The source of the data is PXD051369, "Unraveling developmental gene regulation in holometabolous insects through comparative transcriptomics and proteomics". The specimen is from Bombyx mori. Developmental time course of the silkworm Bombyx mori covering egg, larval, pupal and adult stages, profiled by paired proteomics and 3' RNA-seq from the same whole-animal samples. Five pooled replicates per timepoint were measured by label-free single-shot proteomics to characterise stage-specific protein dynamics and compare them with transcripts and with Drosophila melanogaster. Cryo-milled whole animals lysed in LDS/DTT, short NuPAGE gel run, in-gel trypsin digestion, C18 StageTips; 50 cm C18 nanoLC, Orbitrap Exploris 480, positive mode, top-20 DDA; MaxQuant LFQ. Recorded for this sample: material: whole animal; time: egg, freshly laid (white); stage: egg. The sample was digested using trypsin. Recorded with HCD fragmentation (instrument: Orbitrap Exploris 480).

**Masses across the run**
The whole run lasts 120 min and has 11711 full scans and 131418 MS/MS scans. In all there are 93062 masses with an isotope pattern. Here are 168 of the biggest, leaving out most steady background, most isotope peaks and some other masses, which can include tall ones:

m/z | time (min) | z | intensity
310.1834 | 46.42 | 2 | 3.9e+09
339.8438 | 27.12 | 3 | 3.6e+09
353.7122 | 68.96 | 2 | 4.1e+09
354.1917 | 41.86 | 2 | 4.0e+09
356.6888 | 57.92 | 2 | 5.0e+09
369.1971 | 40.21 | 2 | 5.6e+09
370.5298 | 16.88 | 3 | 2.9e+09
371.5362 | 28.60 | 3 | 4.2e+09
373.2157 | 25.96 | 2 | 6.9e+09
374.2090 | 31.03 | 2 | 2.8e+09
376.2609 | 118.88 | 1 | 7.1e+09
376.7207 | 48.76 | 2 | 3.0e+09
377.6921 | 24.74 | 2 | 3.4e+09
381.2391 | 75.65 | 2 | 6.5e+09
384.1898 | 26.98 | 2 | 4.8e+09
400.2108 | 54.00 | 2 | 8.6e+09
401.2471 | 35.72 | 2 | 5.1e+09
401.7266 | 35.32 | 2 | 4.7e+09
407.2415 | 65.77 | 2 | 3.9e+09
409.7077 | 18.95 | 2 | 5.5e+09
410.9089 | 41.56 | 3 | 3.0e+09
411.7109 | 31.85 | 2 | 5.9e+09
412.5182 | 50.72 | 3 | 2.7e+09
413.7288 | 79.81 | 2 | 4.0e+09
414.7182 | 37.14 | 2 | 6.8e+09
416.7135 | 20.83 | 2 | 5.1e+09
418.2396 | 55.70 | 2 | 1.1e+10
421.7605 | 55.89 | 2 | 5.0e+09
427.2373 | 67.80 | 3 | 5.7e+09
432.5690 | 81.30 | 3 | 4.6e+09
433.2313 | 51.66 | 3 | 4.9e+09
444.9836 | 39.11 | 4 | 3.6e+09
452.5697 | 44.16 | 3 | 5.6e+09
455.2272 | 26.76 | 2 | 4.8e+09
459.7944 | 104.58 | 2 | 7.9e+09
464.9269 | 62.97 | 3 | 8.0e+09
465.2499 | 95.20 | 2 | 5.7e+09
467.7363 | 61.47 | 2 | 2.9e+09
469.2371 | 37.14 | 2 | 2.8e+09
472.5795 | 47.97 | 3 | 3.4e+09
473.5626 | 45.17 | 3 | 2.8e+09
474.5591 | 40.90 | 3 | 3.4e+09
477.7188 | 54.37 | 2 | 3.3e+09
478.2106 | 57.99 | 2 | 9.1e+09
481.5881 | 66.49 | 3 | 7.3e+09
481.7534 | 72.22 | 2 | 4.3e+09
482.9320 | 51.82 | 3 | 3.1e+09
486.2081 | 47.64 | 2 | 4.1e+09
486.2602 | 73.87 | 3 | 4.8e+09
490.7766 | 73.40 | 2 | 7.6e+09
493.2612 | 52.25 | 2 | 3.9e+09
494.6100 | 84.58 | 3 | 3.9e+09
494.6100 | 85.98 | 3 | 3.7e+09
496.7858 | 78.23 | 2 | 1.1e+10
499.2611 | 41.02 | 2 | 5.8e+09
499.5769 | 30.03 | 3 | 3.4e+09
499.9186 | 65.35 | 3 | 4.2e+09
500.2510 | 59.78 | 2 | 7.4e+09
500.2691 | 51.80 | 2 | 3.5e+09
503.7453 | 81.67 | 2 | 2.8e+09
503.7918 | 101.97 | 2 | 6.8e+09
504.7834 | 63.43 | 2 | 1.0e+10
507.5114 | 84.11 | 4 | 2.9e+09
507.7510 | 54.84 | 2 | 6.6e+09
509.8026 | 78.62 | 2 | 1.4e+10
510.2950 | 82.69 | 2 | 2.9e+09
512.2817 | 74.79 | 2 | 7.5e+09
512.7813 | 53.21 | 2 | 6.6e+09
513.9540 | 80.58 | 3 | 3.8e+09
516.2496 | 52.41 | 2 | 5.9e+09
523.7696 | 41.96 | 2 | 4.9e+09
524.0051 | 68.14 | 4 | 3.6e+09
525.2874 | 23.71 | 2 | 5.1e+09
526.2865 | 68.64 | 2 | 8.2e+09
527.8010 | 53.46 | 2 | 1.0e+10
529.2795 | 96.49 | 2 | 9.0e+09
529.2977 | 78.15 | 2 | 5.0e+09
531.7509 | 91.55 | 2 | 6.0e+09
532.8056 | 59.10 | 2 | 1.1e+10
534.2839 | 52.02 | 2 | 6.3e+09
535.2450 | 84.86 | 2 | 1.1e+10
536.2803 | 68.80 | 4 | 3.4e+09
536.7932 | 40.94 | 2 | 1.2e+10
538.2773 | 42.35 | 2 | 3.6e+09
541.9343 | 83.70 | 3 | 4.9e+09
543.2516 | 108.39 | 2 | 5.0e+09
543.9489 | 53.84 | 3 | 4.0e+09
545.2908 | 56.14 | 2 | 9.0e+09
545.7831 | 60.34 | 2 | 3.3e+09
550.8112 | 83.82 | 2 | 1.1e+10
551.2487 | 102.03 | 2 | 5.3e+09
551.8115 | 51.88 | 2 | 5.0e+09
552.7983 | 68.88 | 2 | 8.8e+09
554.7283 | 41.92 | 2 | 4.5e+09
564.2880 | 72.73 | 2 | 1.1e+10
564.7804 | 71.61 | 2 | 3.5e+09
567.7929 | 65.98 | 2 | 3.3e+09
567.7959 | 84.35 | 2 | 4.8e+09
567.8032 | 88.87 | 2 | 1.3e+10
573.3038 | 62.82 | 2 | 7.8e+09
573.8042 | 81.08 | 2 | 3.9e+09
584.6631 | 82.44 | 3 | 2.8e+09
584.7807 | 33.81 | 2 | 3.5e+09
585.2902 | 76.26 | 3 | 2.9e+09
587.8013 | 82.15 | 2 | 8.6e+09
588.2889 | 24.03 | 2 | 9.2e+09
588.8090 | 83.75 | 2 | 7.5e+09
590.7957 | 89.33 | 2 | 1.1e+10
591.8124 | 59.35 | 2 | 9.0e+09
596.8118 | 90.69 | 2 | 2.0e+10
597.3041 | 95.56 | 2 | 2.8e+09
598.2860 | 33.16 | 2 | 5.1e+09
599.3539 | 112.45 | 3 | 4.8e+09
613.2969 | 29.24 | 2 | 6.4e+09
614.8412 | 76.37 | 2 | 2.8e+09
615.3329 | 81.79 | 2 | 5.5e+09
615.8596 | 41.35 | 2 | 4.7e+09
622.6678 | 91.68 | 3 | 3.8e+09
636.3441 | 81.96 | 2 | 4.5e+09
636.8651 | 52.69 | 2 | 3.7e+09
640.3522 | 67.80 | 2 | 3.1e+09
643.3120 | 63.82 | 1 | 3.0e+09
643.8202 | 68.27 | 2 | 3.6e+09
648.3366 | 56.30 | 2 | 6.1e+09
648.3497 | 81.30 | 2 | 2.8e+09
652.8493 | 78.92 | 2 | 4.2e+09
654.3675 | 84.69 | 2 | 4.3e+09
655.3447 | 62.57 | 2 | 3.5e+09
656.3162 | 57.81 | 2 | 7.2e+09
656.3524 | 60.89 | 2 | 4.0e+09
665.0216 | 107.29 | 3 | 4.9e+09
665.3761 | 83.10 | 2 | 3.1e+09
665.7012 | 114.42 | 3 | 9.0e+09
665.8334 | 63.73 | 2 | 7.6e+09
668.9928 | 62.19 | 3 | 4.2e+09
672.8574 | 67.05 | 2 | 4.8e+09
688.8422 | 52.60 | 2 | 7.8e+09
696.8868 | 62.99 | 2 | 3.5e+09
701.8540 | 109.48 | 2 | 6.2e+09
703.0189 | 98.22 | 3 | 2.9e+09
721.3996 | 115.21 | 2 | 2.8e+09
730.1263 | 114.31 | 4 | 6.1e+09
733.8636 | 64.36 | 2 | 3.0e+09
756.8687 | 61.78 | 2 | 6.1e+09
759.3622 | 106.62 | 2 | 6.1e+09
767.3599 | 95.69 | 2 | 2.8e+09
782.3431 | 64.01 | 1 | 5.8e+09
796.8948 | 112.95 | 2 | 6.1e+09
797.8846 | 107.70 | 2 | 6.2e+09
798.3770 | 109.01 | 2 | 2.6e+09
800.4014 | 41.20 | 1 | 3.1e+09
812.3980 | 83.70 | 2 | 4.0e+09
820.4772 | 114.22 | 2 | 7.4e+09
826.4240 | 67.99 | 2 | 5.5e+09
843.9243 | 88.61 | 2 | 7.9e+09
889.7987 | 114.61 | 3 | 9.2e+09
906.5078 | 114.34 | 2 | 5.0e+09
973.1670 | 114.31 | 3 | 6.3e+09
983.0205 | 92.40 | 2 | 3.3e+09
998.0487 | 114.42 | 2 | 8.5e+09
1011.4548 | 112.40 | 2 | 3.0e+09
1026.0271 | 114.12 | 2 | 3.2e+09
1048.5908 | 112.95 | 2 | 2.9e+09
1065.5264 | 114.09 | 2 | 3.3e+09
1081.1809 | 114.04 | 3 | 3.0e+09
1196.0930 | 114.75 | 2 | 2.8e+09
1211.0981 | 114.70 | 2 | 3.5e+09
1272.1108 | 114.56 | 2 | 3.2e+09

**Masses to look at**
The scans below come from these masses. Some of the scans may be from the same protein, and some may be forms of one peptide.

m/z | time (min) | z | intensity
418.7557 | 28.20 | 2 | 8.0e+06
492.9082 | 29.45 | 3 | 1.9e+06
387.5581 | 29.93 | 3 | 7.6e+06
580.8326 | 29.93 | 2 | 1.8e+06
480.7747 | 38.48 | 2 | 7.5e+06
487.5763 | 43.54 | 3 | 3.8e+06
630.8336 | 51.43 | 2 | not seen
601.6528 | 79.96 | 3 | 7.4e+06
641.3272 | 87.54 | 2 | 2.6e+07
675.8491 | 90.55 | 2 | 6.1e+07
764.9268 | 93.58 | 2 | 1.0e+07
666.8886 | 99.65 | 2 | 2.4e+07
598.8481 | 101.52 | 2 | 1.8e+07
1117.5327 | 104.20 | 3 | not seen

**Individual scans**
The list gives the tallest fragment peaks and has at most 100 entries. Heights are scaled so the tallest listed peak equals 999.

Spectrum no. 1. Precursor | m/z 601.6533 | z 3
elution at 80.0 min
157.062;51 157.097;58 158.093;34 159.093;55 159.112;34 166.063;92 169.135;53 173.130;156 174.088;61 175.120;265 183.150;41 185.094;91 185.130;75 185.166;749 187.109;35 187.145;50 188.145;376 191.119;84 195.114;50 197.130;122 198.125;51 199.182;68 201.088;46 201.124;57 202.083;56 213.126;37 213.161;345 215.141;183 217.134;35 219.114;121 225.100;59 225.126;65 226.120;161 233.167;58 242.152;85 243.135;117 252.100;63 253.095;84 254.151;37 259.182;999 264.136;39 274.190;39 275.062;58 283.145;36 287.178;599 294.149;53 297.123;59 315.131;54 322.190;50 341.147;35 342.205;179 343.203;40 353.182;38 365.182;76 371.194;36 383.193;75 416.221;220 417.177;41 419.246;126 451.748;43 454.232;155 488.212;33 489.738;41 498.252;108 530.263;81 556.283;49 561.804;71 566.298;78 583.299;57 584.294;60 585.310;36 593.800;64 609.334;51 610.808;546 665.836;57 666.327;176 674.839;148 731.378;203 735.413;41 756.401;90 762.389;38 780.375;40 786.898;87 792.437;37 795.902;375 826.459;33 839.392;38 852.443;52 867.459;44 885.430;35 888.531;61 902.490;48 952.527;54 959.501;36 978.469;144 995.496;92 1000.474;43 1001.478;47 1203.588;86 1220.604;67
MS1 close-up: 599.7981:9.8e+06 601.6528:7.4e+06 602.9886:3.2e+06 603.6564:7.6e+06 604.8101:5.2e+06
Identified fragments: 175.120: y1, 322.190: y2, 419.246: y3, 995.496: y7, 498.252: y7^2, 1220.604: y9, 610.808: y9^2, 674.839: y10^2, 731.378: y11^2, 795.902: y12^2, 852.443: y13^2, 213.161: b2, 342.205: b3, 158.093: y1-17, 978.469: y7-17, 489.738: y7-17^2, 1203.588: y9-17, 666.327: y10-17^2, 786.898: y12-18^2, 185.166: a2, 353.182: internal-EIQ-18, 371.194: internal-EIQ
Proposed peptides:
1. VIEIQPQPC(cam)YRPFR | 0.99
Protein: Uncharacterized protein (A0A8R2AJT1)

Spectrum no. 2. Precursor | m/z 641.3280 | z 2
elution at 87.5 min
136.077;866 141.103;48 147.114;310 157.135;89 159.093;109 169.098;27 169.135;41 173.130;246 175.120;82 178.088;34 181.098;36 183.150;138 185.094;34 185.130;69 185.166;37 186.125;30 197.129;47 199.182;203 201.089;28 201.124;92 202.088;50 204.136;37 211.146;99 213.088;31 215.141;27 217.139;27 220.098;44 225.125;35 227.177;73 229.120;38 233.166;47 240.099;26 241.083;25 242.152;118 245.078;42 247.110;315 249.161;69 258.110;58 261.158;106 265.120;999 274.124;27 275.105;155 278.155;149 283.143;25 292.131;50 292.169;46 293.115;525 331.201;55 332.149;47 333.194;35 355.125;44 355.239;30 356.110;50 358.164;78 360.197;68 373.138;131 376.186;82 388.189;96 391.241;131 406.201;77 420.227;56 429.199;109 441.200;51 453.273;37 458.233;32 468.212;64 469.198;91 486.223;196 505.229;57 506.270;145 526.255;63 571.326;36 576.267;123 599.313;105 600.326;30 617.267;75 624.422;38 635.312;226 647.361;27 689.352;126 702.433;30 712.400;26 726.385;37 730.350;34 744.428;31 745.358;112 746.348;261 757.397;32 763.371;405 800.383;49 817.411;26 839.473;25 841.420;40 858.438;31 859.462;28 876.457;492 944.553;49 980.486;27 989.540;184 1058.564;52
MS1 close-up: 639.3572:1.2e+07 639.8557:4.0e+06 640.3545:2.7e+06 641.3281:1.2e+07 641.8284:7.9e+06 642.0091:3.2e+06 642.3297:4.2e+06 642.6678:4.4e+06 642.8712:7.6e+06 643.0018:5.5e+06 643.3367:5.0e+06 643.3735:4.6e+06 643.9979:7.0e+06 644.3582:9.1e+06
Identified fragments: 147.114: y1, 278.155: y2, 391.241: y3, 506.270: y4, 635.312: y5, 763.371: y6, 876.457: y7, 989.540: y8, 293.115: b2, 406.201: b3, 745.358: y6-18, 746.348: y6-17, 858.438: y7-18, 275.105: b2-18, 388.189: b3-18, 265.120: a2, 199.182: internal-II-28, 227.177: internal-II, 229.120: internal-DL, 240.099: internal-QE-18, 242.152: internal-IQ, 245.078: internal-ED, 258.110: internal-QE, 355.125: internal-QED-18, 355.239: internal-IIQ, 358.164: internal-EDL, 373.138: internal-QED, 486.223: internal-IQED, 136.077: Imm-Y
Proposed peptides:
1. EYIIQEDLMK | 0.99
Protein: 26S proteasome regulatory ATPase subunit 10B (733024, Q1HPL0)
Likely interfering peptide: SIYKPILEYQLAEDGGK (3+, m/z 642.01): 201.124: b2, 204.136: y2, 261.158: y3, 376.186: y4, 505.229: y5, 576.267: y6, 689.352: y7, 817.411: y8, 944.553: b8

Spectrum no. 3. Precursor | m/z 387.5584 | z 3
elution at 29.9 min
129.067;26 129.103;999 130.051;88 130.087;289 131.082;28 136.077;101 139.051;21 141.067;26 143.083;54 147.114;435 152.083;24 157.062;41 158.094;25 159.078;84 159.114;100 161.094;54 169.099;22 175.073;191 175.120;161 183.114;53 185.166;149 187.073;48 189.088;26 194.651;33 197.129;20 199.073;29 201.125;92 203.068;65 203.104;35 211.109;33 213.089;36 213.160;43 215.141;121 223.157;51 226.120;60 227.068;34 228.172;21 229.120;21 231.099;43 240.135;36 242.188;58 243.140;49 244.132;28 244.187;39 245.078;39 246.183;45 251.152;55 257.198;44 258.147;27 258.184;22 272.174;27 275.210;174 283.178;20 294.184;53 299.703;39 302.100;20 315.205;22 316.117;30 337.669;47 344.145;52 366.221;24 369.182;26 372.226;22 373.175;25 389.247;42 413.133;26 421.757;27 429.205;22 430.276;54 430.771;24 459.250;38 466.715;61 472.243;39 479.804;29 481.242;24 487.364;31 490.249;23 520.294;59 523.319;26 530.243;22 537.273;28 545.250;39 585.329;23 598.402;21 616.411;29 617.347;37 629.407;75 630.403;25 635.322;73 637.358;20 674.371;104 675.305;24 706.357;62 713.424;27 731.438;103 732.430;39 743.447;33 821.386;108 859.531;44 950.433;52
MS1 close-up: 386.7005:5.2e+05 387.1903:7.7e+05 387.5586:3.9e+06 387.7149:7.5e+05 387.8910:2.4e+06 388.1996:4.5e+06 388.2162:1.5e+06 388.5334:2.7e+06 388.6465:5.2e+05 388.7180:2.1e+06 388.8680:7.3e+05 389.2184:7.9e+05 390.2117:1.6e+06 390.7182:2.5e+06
Identified fragments: 147.114: y1, 275.210: y2, 194.651: y3^2, 487.364: y4, 244.187: y4^2, 616.411: y5, 731.438: y6, 366.221: y6^2, 859.531: y7, 479.804: y8^2, 523.319: y9^2, 203.068: b2, 129.103: y1-18, 130.087: y1-17, 257.198: y2-18, 258.184: y2-17, 598.402: y5-18, 299.703: y5-18^2, 713.424: y6-18, 421.757: y7-17^2, 175.073: a2, 315.205: internal-SVK, 344.145: internal-DEV, 373.175: internal-KDE, 472.243: internal-VKDE
Proposed peptides:
1. DSVKDEVIKK | 0.99
Protein: Uncharacterized protein (A0A8R2AJT1)

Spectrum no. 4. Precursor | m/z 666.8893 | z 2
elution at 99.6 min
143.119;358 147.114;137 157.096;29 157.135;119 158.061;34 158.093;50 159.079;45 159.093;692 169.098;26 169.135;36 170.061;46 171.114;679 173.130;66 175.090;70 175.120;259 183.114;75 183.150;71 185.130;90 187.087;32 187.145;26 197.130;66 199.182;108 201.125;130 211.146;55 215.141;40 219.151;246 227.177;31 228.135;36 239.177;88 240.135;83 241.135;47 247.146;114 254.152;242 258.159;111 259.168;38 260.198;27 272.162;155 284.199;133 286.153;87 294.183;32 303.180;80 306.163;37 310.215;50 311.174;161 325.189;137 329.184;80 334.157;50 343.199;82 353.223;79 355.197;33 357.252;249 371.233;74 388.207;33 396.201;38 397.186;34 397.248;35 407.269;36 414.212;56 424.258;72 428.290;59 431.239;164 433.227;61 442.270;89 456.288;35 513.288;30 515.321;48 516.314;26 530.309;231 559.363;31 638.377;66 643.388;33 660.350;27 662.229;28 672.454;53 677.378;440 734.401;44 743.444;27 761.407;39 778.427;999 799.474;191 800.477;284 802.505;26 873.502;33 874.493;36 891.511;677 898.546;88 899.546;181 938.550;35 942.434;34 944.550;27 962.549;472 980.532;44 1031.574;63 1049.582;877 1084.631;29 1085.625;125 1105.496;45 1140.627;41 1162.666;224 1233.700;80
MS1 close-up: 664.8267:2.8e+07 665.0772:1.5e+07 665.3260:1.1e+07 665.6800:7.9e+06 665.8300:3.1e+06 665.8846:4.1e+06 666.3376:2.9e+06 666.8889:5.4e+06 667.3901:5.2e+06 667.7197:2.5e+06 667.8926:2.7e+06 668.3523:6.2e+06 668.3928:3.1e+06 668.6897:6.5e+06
Identified fragments: 175.120: y1, 303.180: y2, 431.239: y3, 530.309: y4, 677.378: y5, 778.427: y6, 891.511: y7, 962.549: y8, 1049.582: y9, 1162.666: y10, 1233.700: y11, 171.114: b2, 284.199: b3, 371.233: b4, 442.270: b5, 158.093: y1-17, 286.153: y2-17, 414.212: y3-17, 660.350: y5-17, 761.407: y6-17, 873.502: y7-18, 874.493: y7-17, 1031.574: y9-18, 353.223: b4-18, 424.258: b5-18, 143.119: a2, 157.135: internal-AL-28, 159.079: internal-SA, 173.130: internal-LS-28, 183.114: internal-LS-18, 185.130: internal-AL, 187.145: internal-LT-28, 197.130: internal-LT-18, 201.125: internal-LS, 215.141: internal-LT, 228.135: internal-VQ, 254.152: internal-ALS-18, 272.162: internal-ALS, 343.199: internal-ALSA
Proposed peptides:
1. VALSALTFVQQR | 0.99
Protein: Carbonyl reductase [NADPH] 1-like (A0A8R1WQH0)
Likely interfering peptide: VFWVGVQSAPIK (2+, m/z 665.88): 147.114: y1, 247.146: b2, 260.198: y2, 357.252: y3, 428.290: y4, 433.227: b3, 515.321: y5, 799.474: y8, 898.546: y9

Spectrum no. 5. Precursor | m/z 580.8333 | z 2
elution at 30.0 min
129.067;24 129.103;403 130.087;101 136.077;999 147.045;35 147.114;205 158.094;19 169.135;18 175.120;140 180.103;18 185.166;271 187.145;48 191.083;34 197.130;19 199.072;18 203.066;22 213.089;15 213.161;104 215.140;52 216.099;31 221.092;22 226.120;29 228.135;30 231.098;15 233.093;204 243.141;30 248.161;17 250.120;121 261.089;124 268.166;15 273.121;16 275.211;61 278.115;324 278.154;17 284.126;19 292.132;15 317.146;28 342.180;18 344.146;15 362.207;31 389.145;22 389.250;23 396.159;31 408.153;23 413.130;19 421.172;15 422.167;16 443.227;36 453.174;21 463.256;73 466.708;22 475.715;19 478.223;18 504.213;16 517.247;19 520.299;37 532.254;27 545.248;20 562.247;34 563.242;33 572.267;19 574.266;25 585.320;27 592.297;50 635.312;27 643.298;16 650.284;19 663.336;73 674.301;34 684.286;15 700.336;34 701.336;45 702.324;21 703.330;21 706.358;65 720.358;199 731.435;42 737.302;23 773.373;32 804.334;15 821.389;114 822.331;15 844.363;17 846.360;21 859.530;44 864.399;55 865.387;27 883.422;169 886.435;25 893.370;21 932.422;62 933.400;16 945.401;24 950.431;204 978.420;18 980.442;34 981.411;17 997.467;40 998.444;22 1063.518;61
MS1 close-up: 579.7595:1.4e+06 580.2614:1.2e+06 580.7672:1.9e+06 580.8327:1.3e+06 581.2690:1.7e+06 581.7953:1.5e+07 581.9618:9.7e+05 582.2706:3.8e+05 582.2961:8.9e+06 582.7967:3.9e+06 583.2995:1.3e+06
Same neutral mass as scan 3, at another charge and at about the same time. Shared peaks include scan 3's b2, y1, y2, y6 and y7.
Identified fragments: 147.114: y1, 275.211: y2, 731.435: y6, 859.530: y7, 203.066: b2, 545.248: b5, 674.301: b6, 773.373: b7, 129.103: y1-18, 130.087: y1-17, 284.126: b3-18
Proposed peptides:
1. DSVKDEVIKK | 0.90
Protein: Uncharacterized protein (A0A8R2AJT1)
Likely interfering peptide: VLEDADMNKK (2+, m/z 581.80): 213.161: b2, 389.250: y3, 643.298: b6, 706.358: y6, 821.389: y7, 950.431: y8, 1063.518: y9

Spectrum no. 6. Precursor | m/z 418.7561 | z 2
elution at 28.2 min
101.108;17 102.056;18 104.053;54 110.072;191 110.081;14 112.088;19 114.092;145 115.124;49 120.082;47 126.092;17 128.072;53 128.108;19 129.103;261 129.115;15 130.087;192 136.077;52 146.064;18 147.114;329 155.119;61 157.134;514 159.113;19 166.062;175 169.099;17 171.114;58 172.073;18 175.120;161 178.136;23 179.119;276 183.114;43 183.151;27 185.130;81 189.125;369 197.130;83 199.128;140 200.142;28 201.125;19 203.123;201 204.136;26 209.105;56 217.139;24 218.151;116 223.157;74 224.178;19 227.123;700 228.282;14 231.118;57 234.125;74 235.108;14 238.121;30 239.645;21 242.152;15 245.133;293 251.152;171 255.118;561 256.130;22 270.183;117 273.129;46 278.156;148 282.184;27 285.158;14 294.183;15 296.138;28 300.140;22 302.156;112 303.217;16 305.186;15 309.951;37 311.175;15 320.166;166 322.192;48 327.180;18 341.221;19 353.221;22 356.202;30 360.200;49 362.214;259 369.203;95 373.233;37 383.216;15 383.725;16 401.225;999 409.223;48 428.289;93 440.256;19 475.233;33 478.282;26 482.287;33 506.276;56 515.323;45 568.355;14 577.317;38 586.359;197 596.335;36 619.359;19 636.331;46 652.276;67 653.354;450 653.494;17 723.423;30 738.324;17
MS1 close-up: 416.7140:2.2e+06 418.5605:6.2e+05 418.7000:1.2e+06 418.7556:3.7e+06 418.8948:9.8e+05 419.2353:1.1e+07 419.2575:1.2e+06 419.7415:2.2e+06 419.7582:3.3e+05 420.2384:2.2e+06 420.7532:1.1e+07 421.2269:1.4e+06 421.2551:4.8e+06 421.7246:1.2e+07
Identified fragments: 147.114: y1, 218.151: y2, 428.289: y4, 515.323: y5, 586.359: y6, 723.423: y7, 362.214: y7^2, 251.152: b2, 322.192: b3, 409.223: b4, 506.276: b5, 619.359: b6, 129.103: y1-18, 130.087: y1-17, 200.142: y2-18, 201.125: y2-17, 568.355: y6-18, 223.157: a2, 478.282: a5, 101.108: Imm-K, 110.072: Imm-H
Proposed peptides:
1. IHASPIAK | 0.99
Protein: 26S proteasome regulatory ATPase subunit 10B (733024, Q1HPL0)

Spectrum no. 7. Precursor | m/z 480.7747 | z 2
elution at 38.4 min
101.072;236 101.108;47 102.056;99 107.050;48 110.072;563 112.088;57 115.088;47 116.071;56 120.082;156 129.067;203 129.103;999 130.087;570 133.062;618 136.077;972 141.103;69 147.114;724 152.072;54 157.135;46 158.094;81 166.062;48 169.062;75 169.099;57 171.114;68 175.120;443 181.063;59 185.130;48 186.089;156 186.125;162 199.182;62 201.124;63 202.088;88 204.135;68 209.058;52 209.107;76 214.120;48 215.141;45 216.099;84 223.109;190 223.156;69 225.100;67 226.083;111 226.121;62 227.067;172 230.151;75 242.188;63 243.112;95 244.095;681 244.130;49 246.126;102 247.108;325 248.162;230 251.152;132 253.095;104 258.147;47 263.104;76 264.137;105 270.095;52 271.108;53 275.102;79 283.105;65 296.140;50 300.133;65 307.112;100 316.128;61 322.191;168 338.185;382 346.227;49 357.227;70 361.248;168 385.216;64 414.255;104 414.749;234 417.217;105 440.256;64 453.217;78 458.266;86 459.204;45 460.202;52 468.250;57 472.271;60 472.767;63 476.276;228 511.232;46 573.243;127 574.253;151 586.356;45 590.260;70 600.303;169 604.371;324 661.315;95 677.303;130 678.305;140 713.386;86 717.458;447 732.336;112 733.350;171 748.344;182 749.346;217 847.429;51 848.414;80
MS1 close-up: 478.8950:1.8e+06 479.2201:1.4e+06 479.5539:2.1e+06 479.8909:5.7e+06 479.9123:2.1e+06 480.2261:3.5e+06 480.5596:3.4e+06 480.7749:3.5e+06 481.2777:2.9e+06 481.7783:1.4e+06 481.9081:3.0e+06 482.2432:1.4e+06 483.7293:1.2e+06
Identified fragments: 147.114: y1, 248.162: y2, 361.248: y3, 476.276: y4, 604.371: y5, 717.458: y6, 244.095: b2, 600.303: b5, 713.386: b6, 129.103: y1-18, 130.087: y1-17, 230.151: y2-18, 458.266: y4-18, 586.356: y5-18, 414.255: y7-18^2, 414.749: y7-17^2, 226.083: b2-18, 227.067: b2-17, 468.250: b4-17, 216.099: a2, 101.072: Imm-Q, 101.108: Imm-K
Proposed peptides:
1. DQLKDLTK | 0.99
Protein: 26S proteasome regulatory ATPase subunit 10B (733024, Q1HPL0)

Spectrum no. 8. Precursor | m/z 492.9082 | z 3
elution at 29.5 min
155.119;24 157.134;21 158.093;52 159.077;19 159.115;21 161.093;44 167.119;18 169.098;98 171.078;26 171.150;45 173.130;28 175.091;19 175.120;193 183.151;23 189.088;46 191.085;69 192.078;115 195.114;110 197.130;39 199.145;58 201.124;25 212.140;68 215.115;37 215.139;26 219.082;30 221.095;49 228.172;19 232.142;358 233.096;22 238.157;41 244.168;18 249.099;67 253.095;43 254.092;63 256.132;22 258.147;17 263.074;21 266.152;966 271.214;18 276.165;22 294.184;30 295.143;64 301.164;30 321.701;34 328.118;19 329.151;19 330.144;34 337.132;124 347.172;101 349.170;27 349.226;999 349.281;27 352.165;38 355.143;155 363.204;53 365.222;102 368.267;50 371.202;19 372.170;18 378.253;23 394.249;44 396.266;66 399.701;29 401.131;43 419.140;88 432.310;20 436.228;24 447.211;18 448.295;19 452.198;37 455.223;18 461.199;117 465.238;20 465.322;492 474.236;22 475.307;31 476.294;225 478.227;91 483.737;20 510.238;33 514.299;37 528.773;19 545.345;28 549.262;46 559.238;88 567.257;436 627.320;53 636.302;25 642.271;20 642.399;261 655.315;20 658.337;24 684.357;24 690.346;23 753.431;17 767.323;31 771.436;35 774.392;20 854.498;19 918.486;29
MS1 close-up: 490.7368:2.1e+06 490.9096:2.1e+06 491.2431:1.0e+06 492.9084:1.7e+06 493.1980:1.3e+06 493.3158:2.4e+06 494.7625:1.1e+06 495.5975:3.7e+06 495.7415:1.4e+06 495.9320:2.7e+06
Identified fragments: 545.345: y4, 642.399: y5, 321.701: y5^2, 771.436: y6, 918.486: y7, 169.098: b2, 256.132: b3, 559.238: b6, 258.147: y2-18, 753.431: y6-18
Proposed peptides:
1. PASTSDM(ox)EPLREK | 0.90
Protein: 26S proteasome regulatory ATPase subunit 10B (733024, Q1HPL0)

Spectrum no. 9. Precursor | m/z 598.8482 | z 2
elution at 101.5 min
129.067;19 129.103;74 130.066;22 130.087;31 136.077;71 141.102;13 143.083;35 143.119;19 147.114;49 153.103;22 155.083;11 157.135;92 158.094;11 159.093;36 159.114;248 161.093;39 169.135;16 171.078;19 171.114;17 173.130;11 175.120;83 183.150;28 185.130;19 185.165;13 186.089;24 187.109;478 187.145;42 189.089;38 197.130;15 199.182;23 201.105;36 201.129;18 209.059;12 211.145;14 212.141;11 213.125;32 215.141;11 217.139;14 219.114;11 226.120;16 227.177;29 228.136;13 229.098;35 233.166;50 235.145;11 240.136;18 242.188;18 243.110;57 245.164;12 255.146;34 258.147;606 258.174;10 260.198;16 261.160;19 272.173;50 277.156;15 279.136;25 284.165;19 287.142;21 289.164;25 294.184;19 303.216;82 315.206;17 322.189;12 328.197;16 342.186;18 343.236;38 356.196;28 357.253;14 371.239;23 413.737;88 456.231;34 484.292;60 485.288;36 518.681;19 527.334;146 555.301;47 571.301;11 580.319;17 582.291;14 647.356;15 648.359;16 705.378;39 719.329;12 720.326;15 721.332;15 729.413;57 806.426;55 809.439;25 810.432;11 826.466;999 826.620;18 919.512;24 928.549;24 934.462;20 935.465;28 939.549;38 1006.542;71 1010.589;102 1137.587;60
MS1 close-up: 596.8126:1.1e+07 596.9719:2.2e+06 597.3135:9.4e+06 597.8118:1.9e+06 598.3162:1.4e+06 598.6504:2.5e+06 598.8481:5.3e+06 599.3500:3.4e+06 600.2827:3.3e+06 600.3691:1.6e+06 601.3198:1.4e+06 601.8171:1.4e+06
Identified fragments: 175.120: y1, 272.173: y2, 371.239: y3, 485.288: y4, 729.413: y6, 826.466: y7, 413.737: y7^2, 939.549: y8, 1010.589: y9, 187.109: b2, 258.147: b3, 158.094: y1-17, 255.146: y2-17, 809.439: y7-17, 240.136: b3-18, 159.114: a2, 143.119: internal-VA-28, 157.135: internal-AI-28, 169.135: internal-VP-28, 171.114: internal-VA, 183.150: internal-IP-28, 185.130: internal-AI, 197.130: internal-VP, 211.145: internal-IP, 228.136: internal-LN, 342.186: internal-IPM, 456.231: internal-PMLN, 555.301: internal-PMLNV
Proposed peptides:
1. SVAIPMLNVPR | 0.99
Protein: Uncharacterized protein (A0A8R2AJT1)

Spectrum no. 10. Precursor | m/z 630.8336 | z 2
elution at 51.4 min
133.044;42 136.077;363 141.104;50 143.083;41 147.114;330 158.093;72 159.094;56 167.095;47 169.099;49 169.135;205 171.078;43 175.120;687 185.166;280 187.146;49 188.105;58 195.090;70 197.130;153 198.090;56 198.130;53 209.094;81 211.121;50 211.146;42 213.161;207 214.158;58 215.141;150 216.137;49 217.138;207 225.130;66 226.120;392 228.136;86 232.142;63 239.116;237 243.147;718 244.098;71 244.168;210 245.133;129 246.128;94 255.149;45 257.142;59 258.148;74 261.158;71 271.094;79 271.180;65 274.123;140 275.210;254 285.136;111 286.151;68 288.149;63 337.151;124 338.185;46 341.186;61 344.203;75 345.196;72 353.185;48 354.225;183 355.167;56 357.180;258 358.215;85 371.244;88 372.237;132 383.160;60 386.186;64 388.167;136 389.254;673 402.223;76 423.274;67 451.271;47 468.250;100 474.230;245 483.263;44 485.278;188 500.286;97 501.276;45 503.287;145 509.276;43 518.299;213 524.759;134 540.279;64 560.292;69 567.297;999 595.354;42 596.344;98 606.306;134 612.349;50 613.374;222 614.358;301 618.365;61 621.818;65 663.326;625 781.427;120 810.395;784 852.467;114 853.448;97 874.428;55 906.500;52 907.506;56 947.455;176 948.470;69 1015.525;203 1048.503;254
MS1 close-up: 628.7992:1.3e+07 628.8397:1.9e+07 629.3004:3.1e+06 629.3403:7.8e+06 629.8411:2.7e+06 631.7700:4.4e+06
Identified fragments: 175.120: y1, 232.142: y2, 606.306: y5, 663.326: y6, 810.395: y7, 947.455: y8, 474.230: y8^2, 1048.503: y9, 524.759: y9^2, 213.161: b2, 451.271: b4, 158.093: y1-17, 185.166: a2, 423.274: a4, 338.185: internal-VTH, 386.186: internal-THF, 136.077: Imm-Y
Proposed peptides:
1. IVTHFGPNYGR | 0.99
Protein: Uncharacterized protein (A0A8R2AJT1)

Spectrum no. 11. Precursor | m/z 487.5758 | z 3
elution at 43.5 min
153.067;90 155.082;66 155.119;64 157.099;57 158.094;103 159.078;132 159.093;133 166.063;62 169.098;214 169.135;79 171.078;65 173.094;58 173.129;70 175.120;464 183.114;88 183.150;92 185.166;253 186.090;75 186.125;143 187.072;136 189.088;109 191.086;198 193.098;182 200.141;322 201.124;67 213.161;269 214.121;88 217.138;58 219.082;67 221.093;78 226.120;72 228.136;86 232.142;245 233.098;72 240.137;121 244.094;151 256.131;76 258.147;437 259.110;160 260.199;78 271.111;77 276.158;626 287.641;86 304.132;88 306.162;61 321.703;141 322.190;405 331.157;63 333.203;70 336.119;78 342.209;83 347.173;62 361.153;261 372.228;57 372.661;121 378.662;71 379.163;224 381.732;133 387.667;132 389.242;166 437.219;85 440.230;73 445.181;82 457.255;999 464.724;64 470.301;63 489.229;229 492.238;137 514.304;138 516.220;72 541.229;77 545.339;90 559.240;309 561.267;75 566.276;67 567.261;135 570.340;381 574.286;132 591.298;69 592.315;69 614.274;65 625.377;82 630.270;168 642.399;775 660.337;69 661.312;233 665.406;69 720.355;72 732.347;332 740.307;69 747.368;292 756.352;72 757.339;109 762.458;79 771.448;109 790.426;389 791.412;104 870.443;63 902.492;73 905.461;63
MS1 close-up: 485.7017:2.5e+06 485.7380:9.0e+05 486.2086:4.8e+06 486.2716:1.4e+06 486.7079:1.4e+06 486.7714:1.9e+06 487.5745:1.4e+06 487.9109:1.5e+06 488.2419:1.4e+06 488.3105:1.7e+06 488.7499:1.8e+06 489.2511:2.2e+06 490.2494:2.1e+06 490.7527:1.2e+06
Against scan 8, the neutral mass is about 16.00 Da lighter. The peaks in common include that scan's b2, b3, b6, y4, y5, y5^2 and y6. Shifted by that mass: scan 8's y7 to 902.492.
Identified fragments: 276.158: y2, 545.339: y4, 642.399: y5, 321.703: y5^2, 771.448: y6, 902.492: y7, 169.098: b2, 256.131: b3, 559.240: b6, 258.147: y2-18, 625.377: y5-17, 541.229: b6-18, 228.136: a3
Proposed peptides:
1. PASTSDMEPLREK | 0.99
Protein: 26S proteasome regulatory ATPase subunit 10B (733024, Q1HPL0)

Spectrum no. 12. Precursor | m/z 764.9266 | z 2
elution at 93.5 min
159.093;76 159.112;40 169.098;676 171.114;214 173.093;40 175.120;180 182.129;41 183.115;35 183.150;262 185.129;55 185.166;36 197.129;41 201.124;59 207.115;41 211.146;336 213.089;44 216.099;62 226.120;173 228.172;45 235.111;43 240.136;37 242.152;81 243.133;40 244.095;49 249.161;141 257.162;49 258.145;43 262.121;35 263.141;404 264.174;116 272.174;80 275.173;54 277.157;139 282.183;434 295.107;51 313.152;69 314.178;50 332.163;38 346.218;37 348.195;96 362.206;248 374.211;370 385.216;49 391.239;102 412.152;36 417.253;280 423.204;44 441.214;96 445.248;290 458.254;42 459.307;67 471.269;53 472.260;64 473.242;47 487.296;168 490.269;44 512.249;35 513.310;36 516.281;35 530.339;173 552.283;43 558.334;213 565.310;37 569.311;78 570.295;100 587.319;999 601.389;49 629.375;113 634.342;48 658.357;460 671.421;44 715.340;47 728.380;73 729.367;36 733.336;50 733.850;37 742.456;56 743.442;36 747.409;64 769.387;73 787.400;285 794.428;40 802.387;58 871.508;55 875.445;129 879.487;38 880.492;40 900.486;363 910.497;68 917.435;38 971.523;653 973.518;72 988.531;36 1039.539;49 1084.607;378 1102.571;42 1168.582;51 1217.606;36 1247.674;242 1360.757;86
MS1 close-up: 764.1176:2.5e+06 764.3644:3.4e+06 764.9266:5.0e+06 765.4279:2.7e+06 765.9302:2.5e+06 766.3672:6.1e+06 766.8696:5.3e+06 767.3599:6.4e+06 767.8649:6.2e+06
Identified fragments: 275.173: y2, 362.206: y3, 490.269: y4, 587.319: y5, 658.357: y6, 787.400: y7, 900.486: y8, 971.523: y9, 1084.607: y10, 1247.674: y11, 1360.757: y12, 169.098: b2, 282.183: b3, 445.248: b4, 558.334: b5, 629.375: b6, 742.456: b7, 257.162: y2-18, 258.145: y2-17, 472.260: y4-18, 473.242: y4-17, 569.311: y5-18, 570.295: y5-17, 769.387: y7-18, 264.174: b3-18, 417.253: a4, 530.339: a5, 183.150: internal-PL-28, 185.129: internal-LA, 211.146: internal-PL, 216.099: internal-QS, 226.120: internal-PQ, 243.133: internal-LE, 249.161: internal-LY-28, 277.157: internal-LY, 313.152: internal-PQS, 348.195: internal-YLA, 374.211: internal-PLY, 441.214: internal-PQSQ, 487.296: internal-PLYL, 671.421: internal-PLYLAL
Proposed peptides:
1. APLYLALEAPQSQK | 0.99
Protein: Carbonyl reductase [NADPH] 1-like (A0A8R1WQH0)

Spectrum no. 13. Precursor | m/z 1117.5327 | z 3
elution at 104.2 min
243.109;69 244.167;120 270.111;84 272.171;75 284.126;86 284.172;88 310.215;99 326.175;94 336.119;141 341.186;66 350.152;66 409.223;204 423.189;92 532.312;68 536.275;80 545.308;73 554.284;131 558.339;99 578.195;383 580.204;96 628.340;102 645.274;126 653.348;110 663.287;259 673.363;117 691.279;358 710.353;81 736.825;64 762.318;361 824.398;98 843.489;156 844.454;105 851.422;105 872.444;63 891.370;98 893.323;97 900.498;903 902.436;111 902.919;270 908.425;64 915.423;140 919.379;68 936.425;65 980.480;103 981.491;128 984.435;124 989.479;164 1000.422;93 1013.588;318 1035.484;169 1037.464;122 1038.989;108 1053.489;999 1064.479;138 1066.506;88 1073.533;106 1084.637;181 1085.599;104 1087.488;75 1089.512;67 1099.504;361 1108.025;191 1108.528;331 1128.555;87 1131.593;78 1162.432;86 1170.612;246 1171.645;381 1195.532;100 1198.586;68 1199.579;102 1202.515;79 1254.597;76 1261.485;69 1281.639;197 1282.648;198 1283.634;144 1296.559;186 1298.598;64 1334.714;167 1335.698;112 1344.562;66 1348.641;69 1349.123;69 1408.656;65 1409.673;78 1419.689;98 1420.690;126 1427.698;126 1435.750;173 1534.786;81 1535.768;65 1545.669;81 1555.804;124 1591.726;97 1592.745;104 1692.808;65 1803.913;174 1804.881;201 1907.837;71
Identified fragments: 545.308: y4, 673.363: y5, 900.498: y8, 1013.588: y9, 1171.645: y11, 1334.714: y12, 1435.750: y13, 1803.913: y17, 1348.641: y24^2, 554.284: b5, 653.348: b6, 1545.669: b13, 423.189: b4-18, 536.275: b5-18
Proposed peptides:
1. EVDPLVYNM(ox)SHEDPGDVTYSAIGGLQEQIR isolated at M+2 | 0.55
2. EVDPLVYN(deam)M(ox)SHEDPGDVTYSAIGGLQEQIR isolated at M+1 | 0.20
3. EVDPLVYNMSH(ox)EDPGDVTYSAIGGLQEQIR isolated at M+2 | 0.05
4. EVDPLVYNMSHEDP(ox)GDVTYSAIGGLQEQIR isolated at M+2 | 0.05
Protein: 26S proteasome regulatory ATPase subunit 10B (733024, Q1HPL0)

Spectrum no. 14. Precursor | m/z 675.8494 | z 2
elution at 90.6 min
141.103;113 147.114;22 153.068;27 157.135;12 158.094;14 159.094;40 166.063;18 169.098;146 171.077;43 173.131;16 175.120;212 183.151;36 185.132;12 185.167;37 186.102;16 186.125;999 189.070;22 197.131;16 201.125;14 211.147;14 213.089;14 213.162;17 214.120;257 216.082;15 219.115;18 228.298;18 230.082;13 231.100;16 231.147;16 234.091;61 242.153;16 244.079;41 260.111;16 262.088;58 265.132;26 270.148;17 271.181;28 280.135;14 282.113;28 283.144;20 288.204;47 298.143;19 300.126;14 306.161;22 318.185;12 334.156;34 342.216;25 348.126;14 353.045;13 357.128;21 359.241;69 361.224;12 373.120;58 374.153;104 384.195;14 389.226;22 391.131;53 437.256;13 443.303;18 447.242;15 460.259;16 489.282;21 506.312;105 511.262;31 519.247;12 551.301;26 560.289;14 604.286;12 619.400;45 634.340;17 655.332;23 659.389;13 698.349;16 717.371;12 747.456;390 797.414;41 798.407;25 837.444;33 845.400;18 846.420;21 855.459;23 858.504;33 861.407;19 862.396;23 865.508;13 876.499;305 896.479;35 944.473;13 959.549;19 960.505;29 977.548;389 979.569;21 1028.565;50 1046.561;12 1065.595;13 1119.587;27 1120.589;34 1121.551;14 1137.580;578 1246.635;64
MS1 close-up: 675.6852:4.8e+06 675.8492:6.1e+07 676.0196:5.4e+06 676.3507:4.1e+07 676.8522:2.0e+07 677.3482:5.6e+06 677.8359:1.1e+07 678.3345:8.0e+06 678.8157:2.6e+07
Identified fragments: 175.120: y1, 288.204: y2, 359.241: y3, 506.312: y4, 619.400: y5, 747.456: y7, 876.499: y8, 977.548: y9, 489.282: y9^2, 1137.580: y10, 214.120: b2, 374.153: b3, 158.094: y1-17, 271.181: y2-17, 342.216: y3-17, 659.389: y6-17, 560.289: y10-18^2, 357.128: b3-17, 186.125: a2, 213.089: internal-TE-18, 219.115: internal-FA, 231.100: internal-TE, 234.091: internal-C(cam)T-28, 242.153: internal-AGL, 244.079: internal-C(cam)T-18, 262.088: internal-C(cam)T, 318.185: internal-GLF, 373.120: internal-C(cam)TE-18, 391.131: internal-C(cam)TE
Proposed peptides:
1. NVC(cam)TEAGLFAIR | 0.99
Protein: 26S proteasome regulatory ATPase subunit 10B (733024, Q1HPL0)

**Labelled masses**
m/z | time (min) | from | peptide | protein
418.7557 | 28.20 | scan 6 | IHASPIAK | 26S proteasome regulatory ATPase subunit 10B (Q1HPL0)
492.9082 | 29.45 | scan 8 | PASTSDM(ox)EPLREK | 26S proteasome regulatory ATPase subunit 10B (Q1HPL0)
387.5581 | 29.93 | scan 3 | DSVKDEVIKK | Uncharacterized protein (A0A8R2AJT1)
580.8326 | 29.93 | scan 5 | DSVKDEVIKK | Uncharacterized protein (A0A8R2AJT1)
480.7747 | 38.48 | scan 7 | DQLKDLTK | 26S proteasome regulatory ATPase subunit 10B (Q1HPL0)
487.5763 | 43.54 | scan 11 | PASTSDMEPLREK | 26S proteasome regulatory ATPase subunit 10B (Q1HPL0)
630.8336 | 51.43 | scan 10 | IVTHFGPNYGR | Uncharacterized protein (A0A8R2AJT1)
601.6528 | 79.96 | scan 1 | VIEIQPQPC(cam)YRPFR | Uncharacterized protein (A0A8R2AJT1)
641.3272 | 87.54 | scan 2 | EYIIQEDLMK | 26S proteasome regulatory ATPase subunit 10B (Q1HPL0)
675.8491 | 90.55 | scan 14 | NVC(cam)TEAGLFAIR | 26S proteasome regulatory ATPase subunit 10B (Q1HPL0)
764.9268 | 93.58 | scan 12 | APLYLALEAPQSQK | Carbonyl reductase [NADPH] 1-like (A0A8R1WQH0)
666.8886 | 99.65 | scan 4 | VALSALTFVQQR | Carbonyl reductase [NADPH] 1-like (A0A8R1WQH0)
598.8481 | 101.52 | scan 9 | SVAIPMLNVPR | Uncharacterized protein (A0A8R2AJT1)
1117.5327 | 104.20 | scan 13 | EVDPLVYNM(ox)SHEDPGDVTYSAIGGLQEQIR isolated at M+2 (modification uncertain) | 26S proteasome regulatory ATPase subunit 10B (Q1HPL0)

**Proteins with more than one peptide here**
- Scans 1, 3, 5, 9 and 10: 4 peptides of Uncharacterized protein (A0A8R2AJT1). These scans cover residues 47-56, 77-87, 113-126 and 150-160 of its 178 residues.
- Scans 2, 6, 7, 8, 11, 13 and 14: 6 peptides of 26S proteasome regulatory ATPase subunit 10B (733024, Q1HPL0). These scans cover residues 2-14, 38-45, 121-150, 322-329, 352-363 and 367-376 of its 396 residues.
- Scans 4 and 12: 2 peptides of Carbonyl reductase [NADPH] 1-like (A0A8R1WQH0). These scans cover residues 197-208 and 246-259 of its 274 residues.